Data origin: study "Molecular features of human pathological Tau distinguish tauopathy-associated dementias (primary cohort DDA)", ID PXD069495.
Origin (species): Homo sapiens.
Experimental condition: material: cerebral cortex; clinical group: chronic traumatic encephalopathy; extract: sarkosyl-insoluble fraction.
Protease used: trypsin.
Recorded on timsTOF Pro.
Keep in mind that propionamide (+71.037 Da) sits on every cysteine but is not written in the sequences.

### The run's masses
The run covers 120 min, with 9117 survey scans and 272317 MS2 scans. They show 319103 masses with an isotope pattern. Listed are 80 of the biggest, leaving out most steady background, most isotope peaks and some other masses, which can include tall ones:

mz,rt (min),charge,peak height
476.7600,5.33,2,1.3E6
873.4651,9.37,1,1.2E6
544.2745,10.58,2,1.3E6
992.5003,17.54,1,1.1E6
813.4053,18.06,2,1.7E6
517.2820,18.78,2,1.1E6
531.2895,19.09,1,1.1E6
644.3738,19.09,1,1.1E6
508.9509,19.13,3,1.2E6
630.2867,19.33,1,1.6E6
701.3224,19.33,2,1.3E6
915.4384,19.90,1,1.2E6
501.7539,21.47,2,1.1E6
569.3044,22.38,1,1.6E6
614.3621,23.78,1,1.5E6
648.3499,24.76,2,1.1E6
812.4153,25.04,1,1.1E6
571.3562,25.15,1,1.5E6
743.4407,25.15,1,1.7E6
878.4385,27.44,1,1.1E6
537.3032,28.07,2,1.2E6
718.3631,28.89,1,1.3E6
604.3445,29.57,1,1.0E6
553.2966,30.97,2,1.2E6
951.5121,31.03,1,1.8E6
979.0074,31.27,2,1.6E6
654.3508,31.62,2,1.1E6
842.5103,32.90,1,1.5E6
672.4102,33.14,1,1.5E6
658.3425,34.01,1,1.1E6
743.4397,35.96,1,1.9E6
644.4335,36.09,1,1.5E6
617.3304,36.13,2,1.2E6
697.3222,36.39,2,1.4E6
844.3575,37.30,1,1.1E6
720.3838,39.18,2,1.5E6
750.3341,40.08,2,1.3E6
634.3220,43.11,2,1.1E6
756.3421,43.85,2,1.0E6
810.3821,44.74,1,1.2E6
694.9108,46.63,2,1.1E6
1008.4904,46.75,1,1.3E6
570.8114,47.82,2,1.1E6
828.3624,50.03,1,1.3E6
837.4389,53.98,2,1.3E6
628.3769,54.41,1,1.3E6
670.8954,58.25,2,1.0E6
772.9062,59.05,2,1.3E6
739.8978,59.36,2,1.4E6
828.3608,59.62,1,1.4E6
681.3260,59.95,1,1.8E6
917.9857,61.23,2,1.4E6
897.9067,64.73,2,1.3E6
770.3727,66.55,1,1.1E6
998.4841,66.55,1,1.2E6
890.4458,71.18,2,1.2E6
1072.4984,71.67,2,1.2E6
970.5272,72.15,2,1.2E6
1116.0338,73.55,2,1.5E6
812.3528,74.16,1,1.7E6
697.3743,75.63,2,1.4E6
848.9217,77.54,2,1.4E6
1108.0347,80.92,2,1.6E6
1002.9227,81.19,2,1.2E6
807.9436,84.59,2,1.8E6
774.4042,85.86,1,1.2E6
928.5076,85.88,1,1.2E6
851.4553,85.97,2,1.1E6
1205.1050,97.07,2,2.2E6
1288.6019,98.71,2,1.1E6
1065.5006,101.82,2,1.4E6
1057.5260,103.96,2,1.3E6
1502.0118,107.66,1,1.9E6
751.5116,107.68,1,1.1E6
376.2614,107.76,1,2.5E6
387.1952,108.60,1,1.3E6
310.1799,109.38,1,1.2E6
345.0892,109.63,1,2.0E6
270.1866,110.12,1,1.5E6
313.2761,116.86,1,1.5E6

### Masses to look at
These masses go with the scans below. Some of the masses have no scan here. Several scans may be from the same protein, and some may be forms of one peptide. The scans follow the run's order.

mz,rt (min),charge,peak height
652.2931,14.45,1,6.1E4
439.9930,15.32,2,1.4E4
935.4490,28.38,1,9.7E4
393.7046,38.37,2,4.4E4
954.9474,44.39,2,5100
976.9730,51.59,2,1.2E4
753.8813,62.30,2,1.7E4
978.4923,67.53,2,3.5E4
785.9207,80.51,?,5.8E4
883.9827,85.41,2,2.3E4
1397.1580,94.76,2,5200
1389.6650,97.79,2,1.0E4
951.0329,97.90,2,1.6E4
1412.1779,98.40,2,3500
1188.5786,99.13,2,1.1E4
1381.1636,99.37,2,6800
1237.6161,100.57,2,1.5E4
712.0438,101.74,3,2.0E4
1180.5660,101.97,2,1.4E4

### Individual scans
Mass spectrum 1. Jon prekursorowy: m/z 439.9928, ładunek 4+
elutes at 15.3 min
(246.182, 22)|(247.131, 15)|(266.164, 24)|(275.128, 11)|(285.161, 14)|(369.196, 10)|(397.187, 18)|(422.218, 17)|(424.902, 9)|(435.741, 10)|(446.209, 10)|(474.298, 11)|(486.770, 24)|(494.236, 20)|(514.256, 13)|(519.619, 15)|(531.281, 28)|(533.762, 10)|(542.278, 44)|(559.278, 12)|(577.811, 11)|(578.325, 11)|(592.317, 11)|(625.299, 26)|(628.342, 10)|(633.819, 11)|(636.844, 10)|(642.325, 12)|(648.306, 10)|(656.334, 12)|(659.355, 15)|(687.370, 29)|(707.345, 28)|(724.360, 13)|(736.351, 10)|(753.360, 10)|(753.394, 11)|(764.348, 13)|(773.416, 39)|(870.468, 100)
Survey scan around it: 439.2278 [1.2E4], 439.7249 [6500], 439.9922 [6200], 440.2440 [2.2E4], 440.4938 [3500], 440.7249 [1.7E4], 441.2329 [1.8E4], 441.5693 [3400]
Fragment annotation: none made
First choice: unidentified

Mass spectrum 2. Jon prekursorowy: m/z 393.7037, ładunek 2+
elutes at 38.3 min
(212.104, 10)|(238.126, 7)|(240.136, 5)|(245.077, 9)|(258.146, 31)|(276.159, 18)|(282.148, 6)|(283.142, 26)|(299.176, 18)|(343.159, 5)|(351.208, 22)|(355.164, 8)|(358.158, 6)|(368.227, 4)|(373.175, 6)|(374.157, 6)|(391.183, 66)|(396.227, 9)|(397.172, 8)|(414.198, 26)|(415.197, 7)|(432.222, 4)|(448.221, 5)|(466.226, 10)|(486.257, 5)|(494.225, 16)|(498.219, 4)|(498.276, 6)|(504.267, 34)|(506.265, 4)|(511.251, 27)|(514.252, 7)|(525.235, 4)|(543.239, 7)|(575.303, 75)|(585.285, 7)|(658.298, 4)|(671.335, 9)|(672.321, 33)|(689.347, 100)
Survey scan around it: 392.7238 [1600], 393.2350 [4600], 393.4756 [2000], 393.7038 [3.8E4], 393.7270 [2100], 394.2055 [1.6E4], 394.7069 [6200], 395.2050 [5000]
Fragment annotation: 276.159 -> y2 +EK | 391.183 -> y3 +D | 504.267 -> y4 +L | 575.303 -> y5 +A | 689.347 -> y6 +N | 212.104 -> b2 +PN | 283.142 -> b3 +A | 396.227 -> b4 +L | 511.251 -> b5 +D | 258.146 -> y2-H2O | 373.175 -> y3-H2O | 374.157 -> y3-NH3 | 486.257 -> y4-H2O | 671.335 -> y6-H2O | 672.321 -> y6-NH3 | 494.225 -> b5-NH3 | 368.227 -> a4 | 245.077 -> int DE | 414.198 -> int NALD
First choice: PNALDEK
Confidence: 99%
Could also be: none found
Source protein: ADP-ribosylation factor-like protein 8B (ARL8B, Q9NVJ2)

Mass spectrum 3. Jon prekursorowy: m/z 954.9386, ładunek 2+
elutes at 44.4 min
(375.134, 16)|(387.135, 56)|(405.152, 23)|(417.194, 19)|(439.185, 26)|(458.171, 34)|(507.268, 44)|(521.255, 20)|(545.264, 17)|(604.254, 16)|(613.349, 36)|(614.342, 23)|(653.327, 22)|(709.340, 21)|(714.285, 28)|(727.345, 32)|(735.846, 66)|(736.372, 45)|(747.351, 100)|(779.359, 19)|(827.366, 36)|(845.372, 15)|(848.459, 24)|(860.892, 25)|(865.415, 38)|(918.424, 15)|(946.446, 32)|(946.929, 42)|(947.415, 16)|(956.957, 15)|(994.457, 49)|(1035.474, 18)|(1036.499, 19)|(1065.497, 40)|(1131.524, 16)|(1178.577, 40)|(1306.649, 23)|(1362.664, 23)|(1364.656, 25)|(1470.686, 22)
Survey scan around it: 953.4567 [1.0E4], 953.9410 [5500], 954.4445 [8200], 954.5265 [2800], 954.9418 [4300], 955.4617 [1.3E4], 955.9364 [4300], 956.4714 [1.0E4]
Fragment annotation: 521.255 -> y4 | 747.351 -> y6 +PE | 946.446 -> y8 +AQ | 1131.524 -> y11 +GAG | 1470.686 -> y15 | 735.846 -> y15^2+ | 779.359 -> y16^2+ +S | 860.892 -> y17^2+ +Y | 439.185 -> b4
First choice: TSYSPGGQGAGAQPEMWGK
Confidence: 90%
Could also be: none found
Source protein: Prickle-like protein 2 (PRICKLE2, Q7Z3G6)
Likely interfering peptide: EQM(+15.99)AQQLAEETQGFQR/2 at m/z 955.44, with 507.268 -> y4 | 736.372 -> y6 | 865.415 -> y7 | 994.457 -> y8 | 1065.497 -> y9 | 1178.577 -> y10 | 1306.649 -> y11

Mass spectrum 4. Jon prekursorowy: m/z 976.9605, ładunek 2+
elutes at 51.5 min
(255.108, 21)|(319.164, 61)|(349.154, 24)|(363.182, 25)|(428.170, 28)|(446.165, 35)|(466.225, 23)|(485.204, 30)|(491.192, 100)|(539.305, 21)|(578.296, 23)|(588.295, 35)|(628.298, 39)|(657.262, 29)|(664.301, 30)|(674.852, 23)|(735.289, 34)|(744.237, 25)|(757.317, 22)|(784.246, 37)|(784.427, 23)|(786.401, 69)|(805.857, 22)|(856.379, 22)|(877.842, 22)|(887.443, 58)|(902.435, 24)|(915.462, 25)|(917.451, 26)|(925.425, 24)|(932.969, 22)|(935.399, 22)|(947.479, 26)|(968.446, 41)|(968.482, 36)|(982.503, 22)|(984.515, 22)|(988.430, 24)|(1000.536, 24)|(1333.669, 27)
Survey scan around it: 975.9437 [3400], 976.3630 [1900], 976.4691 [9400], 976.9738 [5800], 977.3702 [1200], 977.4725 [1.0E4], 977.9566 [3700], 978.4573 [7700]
Fragment annotation: 947.479 -> y11 | 628.298 -> b7-CH4SO | 988.430 -> b10-H2O | 968.446 -> parent-NH3^2+
First choice: GSM(+15.99)ESLALSNATGLSADGGAK
Confidence: 60%
Could also be: none of these (40%)
Source protein: Prickle-like protein 2 (PRICKLE2, Q7Z3G6), if the peptide is right

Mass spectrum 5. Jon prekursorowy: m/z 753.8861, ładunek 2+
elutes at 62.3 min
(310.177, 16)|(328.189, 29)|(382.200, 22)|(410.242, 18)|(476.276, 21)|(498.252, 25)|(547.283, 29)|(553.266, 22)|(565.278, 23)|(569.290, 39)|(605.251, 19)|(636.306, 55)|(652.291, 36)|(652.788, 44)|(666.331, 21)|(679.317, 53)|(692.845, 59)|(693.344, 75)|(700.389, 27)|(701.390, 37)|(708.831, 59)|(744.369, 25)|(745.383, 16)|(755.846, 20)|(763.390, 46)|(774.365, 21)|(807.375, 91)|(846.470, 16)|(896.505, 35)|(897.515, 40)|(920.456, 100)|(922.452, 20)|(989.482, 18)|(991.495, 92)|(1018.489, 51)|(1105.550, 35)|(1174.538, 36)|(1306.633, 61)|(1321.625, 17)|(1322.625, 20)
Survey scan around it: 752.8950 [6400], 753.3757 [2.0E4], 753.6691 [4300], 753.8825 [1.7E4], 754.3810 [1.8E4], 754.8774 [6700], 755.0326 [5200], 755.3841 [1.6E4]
Fragment annotation: 565.278 -> y5 | 679.317 -> y6 +N | 807.375 -> y7 +Q | 920.456 -> y8 +L | 991.495 -> y9 +A | 1306.633 -> y12 +SDL | 700.389 -> b7 | 498.252 -> b5-H2O | 569.290 -> b6-H2O
First choice: TVSDLALQNAFGDR
Confidence: 90%
Could also be: none found
Source protein: Prickle-like protein 2 (PRICKLE2, Q7Z3G6)
Likely interfering peptide: DVLITQM(+15.99)GTAQSIGLKPGPVPEPGAEPHR/4 at m/z 753.65, with 328.189 -> b3 | 666.331 -> y6 | 763.390 -> y7 | 989.482 -> y9

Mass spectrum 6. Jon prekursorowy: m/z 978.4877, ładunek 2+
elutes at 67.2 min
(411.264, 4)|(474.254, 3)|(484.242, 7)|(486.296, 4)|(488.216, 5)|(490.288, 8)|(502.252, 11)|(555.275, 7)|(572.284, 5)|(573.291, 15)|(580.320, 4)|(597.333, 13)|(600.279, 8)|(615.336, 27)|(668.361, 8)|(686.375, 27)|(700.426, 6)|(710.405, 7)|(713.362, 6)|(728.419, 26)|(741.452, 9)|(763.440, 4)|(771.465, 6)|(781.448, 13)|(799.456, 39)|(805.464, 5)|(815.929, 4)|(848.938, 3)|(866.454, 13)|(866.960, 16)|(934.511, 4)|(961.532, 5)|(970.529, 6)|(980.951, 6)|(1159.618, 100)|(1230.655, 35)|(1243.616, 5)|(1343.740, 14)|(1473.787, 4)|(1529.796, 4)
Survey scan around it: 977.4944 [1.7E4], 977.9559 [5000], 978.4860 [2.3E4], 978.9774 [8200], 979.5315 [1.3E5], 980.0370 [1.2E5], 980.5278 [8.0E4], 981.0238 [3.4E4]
Fragment annotation: 741.452 -> y7 | 1243.616 -> y12 | 600.279 -> b5 | 713.362 -> b6 +I | 572.284 -> a5
First choice: WGQEVISGNEDPEGVVLK
Confidence: 60%
Could also be: none of these (40%)
Source protein: Epithelial discoidin domain-containing receptor 1 (DDR1, Q08345), if the peptide is right

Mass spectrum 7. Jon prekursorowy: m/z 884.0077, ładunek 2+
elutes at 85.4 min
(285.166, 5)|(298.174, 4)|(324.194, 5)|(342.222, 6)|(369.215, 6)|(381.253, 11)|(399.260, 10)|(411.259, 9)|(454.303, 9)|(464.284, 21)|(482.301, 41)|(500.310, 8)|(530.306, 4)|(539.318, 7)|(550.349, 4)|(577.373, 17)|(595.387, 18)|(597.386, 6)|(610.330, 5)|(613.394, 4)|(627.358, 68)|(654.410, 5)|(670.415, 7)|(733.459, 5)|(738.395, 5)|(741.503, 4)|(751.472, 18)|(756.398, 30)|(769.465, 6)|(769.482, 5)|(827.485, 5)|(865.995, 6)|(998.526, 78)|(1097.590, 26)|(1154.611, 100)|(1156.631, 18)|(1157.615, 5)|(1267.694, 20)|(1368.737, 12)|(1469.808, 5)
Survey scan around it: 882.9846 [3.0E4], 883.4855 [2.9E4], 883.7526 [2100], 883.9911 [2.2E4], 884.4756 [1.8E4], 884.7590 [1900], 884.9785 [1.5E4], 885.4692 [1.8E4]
Fragment annotation: 530.306 -> y5 | 627.358 -> y6 +P | 756.398 -> y7 +E | 998.526 -> y9 +LE | 1097.590 -> y10 +V | 1154.611 -> y11 +G | 1267.694 -> y12 +I | 1368.737 -> y13 +T | 1469.808 -> y14 +T | 399.260 -> b4 | 500.310 -> b5 +T | 613.394 -> b6 +I | 670.415 -> b7 +G | 769.482 -> b8 +V | 610.330 -> y6-NH3 | 738.395 -> y7-H2O | 381.253 -> b4-H2O | 482.301 -> b5-H2O | 595.387 -> b6-H2O | 751.472 -> b8-H2O
First choice: AILTTIGVLEEPLGNAR
Confidence: 99%
Could also be: none found
Source protein: Serine/threonine-protein phosphatase 6 regulatory subunit 2 (PPP6R2, O75170)

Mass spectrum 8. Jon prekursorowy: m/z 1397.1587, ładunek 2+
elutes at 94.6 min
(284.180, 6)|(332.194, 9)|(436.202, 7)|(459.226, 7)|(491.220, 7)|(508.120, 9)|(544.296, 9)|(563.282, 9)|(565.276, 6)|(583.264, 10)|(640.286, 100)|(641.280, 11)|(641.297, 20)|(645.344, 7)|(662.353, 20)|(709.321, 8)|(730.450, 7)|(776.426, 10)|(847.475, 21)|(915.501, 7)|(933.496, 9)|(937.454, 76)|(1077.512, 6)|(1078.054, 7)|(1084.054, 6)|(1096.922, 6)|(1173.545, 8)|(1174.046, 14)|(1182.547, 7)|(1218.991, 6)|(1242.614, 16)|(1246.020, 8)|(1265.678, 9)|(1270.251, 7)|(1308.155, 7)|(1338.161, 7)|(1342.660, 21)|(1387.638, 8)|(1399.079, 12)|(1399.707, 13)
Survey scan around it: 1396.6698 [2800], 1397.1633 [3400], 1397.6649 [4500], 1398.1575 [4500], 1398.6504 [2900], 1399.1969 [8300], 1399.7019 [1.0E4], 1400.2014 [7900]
Fragment annotation: 583.264 -> y4 | 640.286 -> y5 +G | 937.454 -> y8 +PTV | 563.282 -> b5 | 662.353 -> b6 +V | 933.496 -> b9 +IAS | 915.501 -> b9-H2O | 459.226 -> int M(+15.99)IPT
First choice: TTFVNVIASGQFSEDM(+15.99)IPTVGFNM(+15.99)R
Confidence: 90%
Could also be: none found
Source protein: ADP-ribosylation factor-like protein 8B (ARL8B, Q9NVJ2)

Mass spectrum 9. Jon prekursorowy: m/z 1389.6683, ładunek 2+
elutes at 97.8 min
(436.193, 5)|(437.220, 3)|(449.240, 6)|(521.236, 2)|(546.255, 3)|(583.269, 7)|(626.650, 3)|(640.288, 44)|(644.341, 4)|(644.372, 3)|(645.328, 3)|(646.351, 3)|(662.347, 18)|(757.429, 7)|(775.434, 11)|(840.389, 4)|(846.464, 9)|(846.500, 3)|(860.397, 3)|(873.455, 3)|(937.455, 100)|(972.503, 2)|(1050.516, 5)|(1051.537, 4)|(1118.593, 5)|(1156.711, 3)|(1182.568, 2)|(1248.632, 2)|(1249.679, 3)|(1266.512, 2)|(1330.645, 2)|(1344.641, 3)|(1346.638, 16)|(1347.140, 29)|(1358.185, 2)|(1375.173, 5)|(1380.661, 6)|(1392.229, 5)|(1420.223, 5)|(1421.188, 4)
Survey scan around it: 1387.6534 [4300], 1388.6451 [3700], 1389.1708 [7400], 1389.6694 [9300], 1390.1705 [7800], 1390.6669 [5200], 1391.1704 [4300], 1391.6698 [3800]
Fragment annotation: 436.193 -> y3 +NM(+15.99)R | 583.269 -> y4 +F | 640.288 -> y5 +G | 840.389 -> y7 +TV | 937.455 -> y8 +P | 449.240 -> b4 | 662.347 -> b6 +NV | 775.434 -> b7 +I | 846.464 -> b8 +A | 1118.593 -> b11 +SGQ | 873.455 -> y8-CH4SO | 546.255 -> b5-NH3 | 644.341 -> b6-H2O | 645.328 -> b6-NH3 | 757.429 -> b7-H2O | 972.503 -> b10-H2O | 1248.632 -> b12-NH3 | 1380.661 -> parent-NH3^2+
First choice: TTFVNVIASGQFSEDMIPTVGFNM(+15.99)R with an M+1 precursor
Confidence: 55%
Could also be: none of these (45%)
Source protein: ADP-ribosylation factor-like protein 8B (ARL8B, Q9NVJ2), if the peptide is right

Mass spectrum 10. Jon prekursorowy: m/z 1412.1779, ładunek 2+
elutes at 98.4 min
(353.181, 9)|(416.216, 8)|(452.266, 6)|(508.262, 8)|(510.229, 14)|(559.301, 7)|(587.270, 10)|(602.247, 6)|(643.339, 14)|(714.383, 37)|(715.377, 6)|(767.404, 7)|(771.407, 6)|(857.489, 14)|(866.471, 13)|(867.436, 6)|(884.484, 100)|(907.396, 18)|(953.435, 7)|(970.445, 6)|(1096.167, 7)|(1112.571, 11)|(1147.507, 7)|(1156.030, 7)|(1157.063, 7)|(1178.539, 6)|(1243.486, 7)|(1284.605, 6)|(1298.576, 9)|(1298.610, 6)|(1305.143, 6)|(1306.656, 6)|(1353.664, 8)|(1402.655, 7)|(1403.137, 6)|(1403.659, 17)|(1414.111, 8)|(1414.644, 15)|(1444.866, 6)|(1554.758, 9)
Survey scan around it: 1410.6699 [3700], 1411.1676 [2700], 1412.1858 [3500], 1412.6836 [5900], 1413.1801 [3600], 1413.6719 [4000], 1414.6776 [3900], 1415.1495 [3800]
Fragment annotation: 510.229 -> y4 | 907.396 -> y7 +SFY | 970.445 -> y16^2+ | 416.216 -> b5 | 643.339 -> b7 +VQ | 714.383 -> b8 +A | 771.407 -> b9 +G | 884.484 -> b10 +I | 1112.571 -> b12 +PM | 866.471 -> b10-H2O | 1403.659 -> parent-NH3^2+
First choice: AVSTGVQAGIPMPCFTTALSFYDGYR
Confidence: 90%
Could also be: none found
Source protein: 6-phosphogluconate dehydrogenase, decarboxylating (PGD, P52209)

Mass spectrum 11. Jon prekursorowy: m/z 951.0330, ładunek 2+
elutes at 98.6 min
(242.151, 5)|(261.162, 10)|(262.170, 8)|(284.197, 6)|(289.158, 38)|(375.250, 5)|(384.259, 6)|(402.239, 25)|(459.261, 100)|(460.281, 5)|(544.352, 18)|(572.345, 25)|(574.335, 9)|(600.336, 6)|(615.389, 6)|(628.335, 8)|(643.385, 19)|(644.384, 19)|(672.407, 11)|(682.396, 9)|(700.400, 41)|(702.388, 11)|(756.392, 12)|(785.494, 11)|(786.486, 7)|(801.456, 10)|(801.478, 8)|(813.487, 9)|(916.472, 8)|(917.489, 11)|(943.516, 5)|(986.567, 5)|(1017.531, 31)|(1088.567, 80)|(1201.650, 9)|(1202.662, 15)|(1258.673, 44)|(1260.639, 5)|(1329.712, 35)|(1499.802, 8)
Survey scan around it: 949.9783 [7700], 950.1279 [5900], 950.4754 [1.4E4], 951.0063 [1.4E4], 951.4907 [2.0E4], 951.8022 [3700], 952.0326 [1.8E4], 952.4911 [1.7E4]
Fragment annotation: 459.261 -> y5 | 700.400 -> y7 +LQ | 813.487 -> y8 +I | 1088.567 -> b9 | 1201.650 -> b10 +I | 682.396 -> y7-H2O
First choice: (+42.01)-MVVM(+15.99)NSLRVILQASPGK
Confidence: 50%
Could also be: (+42.01)-M(+15.99)VVMNSLRVILQASPGK (10%); none of these (40%)
Source protein: Carbonic anhydrase 5B, mitochondrial (CA5B, Q9Y2D0), if the peptide is right

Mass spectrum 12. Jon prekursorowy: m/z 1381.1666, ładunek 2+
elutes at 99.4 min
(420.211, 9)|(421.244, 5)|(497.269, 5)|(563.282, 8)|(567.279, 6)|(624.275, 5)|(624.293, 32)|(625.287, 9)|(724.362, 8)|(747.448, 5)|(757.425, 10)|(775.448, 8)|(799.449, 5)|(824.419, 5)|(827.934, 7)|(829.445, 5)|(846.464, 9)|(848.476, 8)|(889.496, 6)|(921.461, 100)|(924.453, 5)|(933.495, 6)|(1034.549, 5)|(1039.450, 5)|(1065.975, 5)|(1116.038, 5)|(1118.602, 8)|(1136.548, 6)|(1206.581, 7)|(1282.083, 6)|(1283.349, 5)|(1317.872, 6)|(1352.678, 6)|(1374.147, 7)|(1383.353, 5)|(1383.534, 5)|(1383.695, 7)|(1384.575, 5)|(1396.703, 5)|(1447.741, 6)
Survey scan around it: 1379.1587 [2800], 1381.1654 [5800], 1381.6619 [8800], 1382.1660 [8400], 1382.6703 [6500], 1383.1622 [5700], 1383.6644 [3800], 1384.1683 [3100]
Fragment annotation: 420.211 -> y3 +NMR | 567.279 -> y4 +F | 624.293 -> y5 +G | 824.419 -> y7 +TV | 921.461 -> y8 +P | 1034.549 -> y9 +I | 1206.581 -> y22^2+ | 563.282 -> b5 | 775.448 -> b7 +VI | 846.464 -> b8 +A | 933.495 -> b9 +S | 1118.602 -> b11 +GQ | 1352.678 -> b13 +FS | 757.425 -> b7-H2O | 829.445 -> b8-NH3
First choice: TTFVNVIASGQFSEDMIPTVGFNMR
Confidence: 99%
Could also be: none found
Source protein: ADP-ribosylation factor-like protein 8B (ARL8B, Q9NVJ2)

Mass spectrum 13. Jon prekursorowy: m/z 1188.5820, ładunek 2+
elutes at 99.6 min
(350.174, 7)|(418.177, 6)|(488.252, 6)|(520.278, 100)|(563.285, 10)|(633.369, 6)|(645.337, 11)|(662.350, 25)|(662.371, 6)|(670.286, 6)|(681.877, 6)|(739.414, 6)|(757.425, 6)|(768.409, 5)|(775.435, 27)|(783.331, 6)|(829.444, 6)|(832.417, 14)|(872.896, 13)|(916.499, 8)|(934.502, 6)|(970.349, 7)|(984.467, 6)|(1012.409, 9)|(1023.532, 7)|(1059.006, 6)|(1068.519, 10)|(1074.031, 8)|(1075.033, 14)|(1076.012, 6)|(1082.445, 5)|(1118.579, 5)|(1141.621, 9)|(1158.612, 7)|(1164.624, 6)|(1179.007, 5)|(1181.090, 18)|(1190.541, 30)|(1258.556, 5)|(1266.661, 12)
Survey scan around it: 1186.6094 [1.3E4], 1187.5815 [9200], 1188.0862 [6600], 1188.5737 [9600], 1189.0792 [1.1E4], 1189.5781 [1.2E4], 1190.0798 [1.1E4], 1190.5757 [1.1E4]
Compared with scan 12, this peptide measures about 385.17 Da lighter. Recurring here: that scan's b5, b7 and b11.
Fragment annotation: 520.278 -> y5 | 633.369 -> y6 +I | 1258.556 -> y11 | 350.174 -> b3 +TTF | 563.285 -> b5 +VN | 662.350 -> b6 +V | 775.435 -> b7 +I | 1118.579 -> b11 | 645.337 -> b6-NH3 | 757.425 -> b7-H2O | 829.444 -> b8-NH3
First choice: TTFVNVIASGQFSEDM(+15.99)IPTVGF
Confidence: 90%
Could also be: none found
Source protein: ADP-ribosylation factor-like protein 8B (ARL8B, Q9NVJ2)

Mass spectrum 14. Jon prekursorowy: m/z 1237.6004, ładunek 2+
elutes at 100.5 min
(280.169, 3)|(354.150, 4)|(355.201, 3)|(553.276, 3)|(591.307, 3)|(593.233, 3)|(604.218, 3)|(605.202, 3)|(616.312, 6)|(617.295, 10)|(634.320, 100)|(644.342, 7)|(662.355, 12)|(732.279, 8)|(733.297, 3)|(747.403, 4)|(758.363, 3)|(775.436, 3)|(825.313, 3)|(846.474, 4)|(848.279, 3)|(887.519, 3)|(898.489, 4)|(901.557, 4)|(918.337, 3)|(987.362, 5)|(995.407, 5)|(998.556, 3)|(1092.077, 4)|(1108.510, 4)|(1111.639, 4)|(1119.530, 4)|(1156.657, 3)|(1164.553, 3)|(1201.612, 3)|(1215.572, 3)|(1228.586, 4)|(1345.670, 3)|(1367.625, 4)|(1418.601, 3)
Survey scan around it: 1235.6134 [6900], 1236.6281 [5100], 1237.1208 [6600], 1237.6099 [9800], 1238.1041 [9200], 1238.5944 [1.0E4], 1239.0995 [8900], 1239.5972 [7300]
Compared with scan 12, this peptide measures about 287.13 Da lighter. Shared peaks include that scan's b7 and b8. Moved by the same mass: scan 12's y8 to 634.320 (y6 here), y9 to 747.403 (y7 here).
Fragment annotation: 634.320 -> y6 | 747.403 -> y7 +I | 662.355 -> b6 | 775.436 -> b7 +I | 846.474 -> b8 +A | 616.312 -> y6-H2O | 617.295 -> y6-NH3 | 644.342 -> b6-H2O | 1228.586 -> parent-H2O^2+ | 355.201 -> int PTVG
First choice: TTFVNVIASGQFSEDMIPTVGFN
Confidence: 60%
Could also be: none of these (40%)
Source protein: ADP-ribosylation factor-like protein 8B (ARL8B, Q9NVJ2), if the peptide is right

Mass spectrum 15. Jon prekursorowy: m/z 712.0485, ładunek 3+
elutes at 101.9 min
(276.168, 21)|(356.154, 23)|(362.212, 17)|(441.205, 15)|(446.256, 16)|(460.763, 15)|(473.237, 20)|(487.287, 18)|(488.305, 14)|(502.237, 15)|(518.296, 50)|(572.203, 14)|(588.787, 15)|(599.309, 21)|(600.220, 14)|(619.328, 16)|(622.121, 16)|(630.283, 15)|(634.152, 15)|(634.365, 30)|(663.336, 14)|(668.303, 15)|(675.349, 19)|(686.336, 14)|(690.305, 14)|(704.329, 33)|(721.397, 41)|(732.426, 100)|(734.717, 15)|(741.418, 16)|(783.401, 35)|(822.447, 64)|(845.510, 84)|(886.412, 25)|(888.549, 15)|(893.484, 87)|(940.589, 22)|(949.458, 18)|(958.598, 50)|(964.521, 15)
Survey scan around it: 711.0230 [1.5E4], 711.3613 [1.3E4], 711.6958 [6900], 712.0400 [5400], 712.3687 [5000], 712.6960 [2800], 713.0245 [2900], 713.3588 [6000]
Fragment annotation: 276.168 -> y2 +TR | 518.296 -> y4 +LE | 732.426 -> y6 +TL | 845.510 -> y7 +L | 958.598 -> y8 +L | 704.329 -> b6 | 940.589 -> y8-H2O
First choice: TESCLVSGTQVLLTLLETR
Confidence: 90%
Could also be: none found
Source protein: Serine/threonine-protein phosphatase 6 regulatory subunit 2 (PPP6R2, O75170)

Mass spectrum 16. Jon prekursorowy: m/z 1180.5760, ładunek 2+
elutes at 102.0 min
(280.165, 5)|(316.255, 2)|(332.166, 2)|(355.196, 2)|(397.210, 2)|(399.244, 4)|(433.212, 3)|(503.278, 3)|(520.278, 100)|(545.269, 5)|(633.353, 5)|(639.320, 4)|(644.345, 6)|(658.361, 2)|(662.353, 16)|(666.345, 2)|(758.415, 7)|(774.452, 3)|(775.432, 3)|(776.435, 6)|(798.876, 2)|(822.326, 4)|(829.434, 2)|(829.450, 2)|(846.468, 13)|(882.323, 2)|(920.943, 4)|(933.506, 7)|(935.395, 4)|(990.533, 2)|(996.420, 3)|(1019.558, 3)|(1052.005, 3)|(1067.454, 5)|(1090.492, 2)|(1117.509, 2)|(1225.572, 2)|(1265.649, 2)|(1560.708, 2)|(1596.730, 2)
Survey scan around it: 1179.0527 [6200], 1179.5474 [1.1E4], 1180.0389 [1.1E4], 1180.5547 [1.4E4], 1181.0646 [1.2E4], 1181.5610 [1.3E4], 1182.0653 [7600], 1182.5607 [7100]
Against scan 13, the neutral mass is about 16.01 Da lighter. The peaks in common include scan 13's b6, b7 and y5.
Fragment annotation: 520.278 -> y5 | 633.353 -> y6 +I | 662.353 -> b6 | 775.432 -> b7 +I | 846.468 -> b8 +A | 933.506 -> b9 +S | 990.533 -> b10 +G | 1265.649 -> b12 +QF | 1596.730 -> b15 +SED | 332.166 -> b3-H2O | 545.269 -> b5-H2O | 644.345 -> b6-H2O | 758.415 -> b7-NH3 | 829.450 -> b8-NH3 | 355.196 -> int PTVG
First choice: TTFVNVIASGQFSEDMIPTVGF
Confidence: 90%
Could also be: none found
Source protein: ADP-ribosylation factor-like protein 8B (ARL8B, Q9NVJ2)

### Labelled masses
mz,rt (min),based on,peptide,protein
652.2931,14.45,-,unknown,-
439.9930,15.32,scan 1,unknown,-
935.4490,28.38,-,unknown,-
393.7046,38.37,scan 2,PNALDEK,ARL8B
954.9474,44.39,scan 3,TSYSPGGQGAGAQPEMWGK,PRICKLE2
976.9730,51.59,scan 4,GSM(+15.99)ESLALSNATGLSADGGAK (uncertain),"PRICKLE2, if the peptide is right"
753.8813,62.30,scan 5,TVSDLALQNAFGDR,PRICKLE2
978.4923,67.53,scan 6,WGQEVISGNEDPEGVVLK (uncertain),"DDR1, if the peptide is right"
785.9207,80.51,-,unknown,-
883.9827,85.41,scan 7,AILTTIGVLEEPLGNAR,PPP6R2
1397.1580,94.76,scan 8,TTFVNVIASGQFSEDM(+15.99)IPTVGFNM(+15.99)R,ARL8B
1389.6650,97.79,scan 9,TTFVNVIASGQFSEDMIPTVGFNM(+15.99)R with an M+1 precursor (uncertain),"ARL8B, if the peptide is right"
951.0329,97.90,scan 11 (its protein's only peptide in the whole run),(+42.01)-MVVM(+15.99)NSLRVILQASPGK (only a guess),"CA5B, if the peptide is right (rests on one peptide)"
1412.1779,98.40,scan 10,AVSTGVQAGIPMPCFTTALSFYDGYR,PGD
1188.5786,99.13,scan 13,TTFVNVIASGQFSEDM(+15.99)IPTVGF,ARL8B
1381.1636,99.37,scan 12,TTFVNVIASGQFSEDMIPTVGFNMR,ARL8B
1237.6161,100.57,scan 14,TTFVNVIASGQFSEDMIPTVGFN (uncertain),"ARL8B, if the peptide is right"
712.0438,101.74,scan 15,TESCLVSGTQVLLTLLETR,PPP6R2
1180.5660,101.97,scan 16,TTFVNVIASGQFSEDMIPTVGF,ARL8B

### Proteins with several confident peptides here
- Scans 2, 8, 12, 13 and 16: 3 peptides of ADP-ribosylation factor-like protein 8B (ARL8B, Q9NVJ2). These scans cover residues 34-58 and 135-141 of its 186 residues. Scans 9 and 14 may belong here too.
- Scans 3 and 5: 2 peptides of Prickle-like protein 2 (PRICKLE2, Q7Z3G6). These scans cover residues 426-444 and 751-764 of its 844 residues. Scan 4 may belong here too.
- Scans 7 and 15: 2 peptides of Serine/threonine-protein phosphatase 6 regulatory subunit 2 (PPP6R2, O75170). These scans cover residues 261-279 and 327-343 of its 966 residues.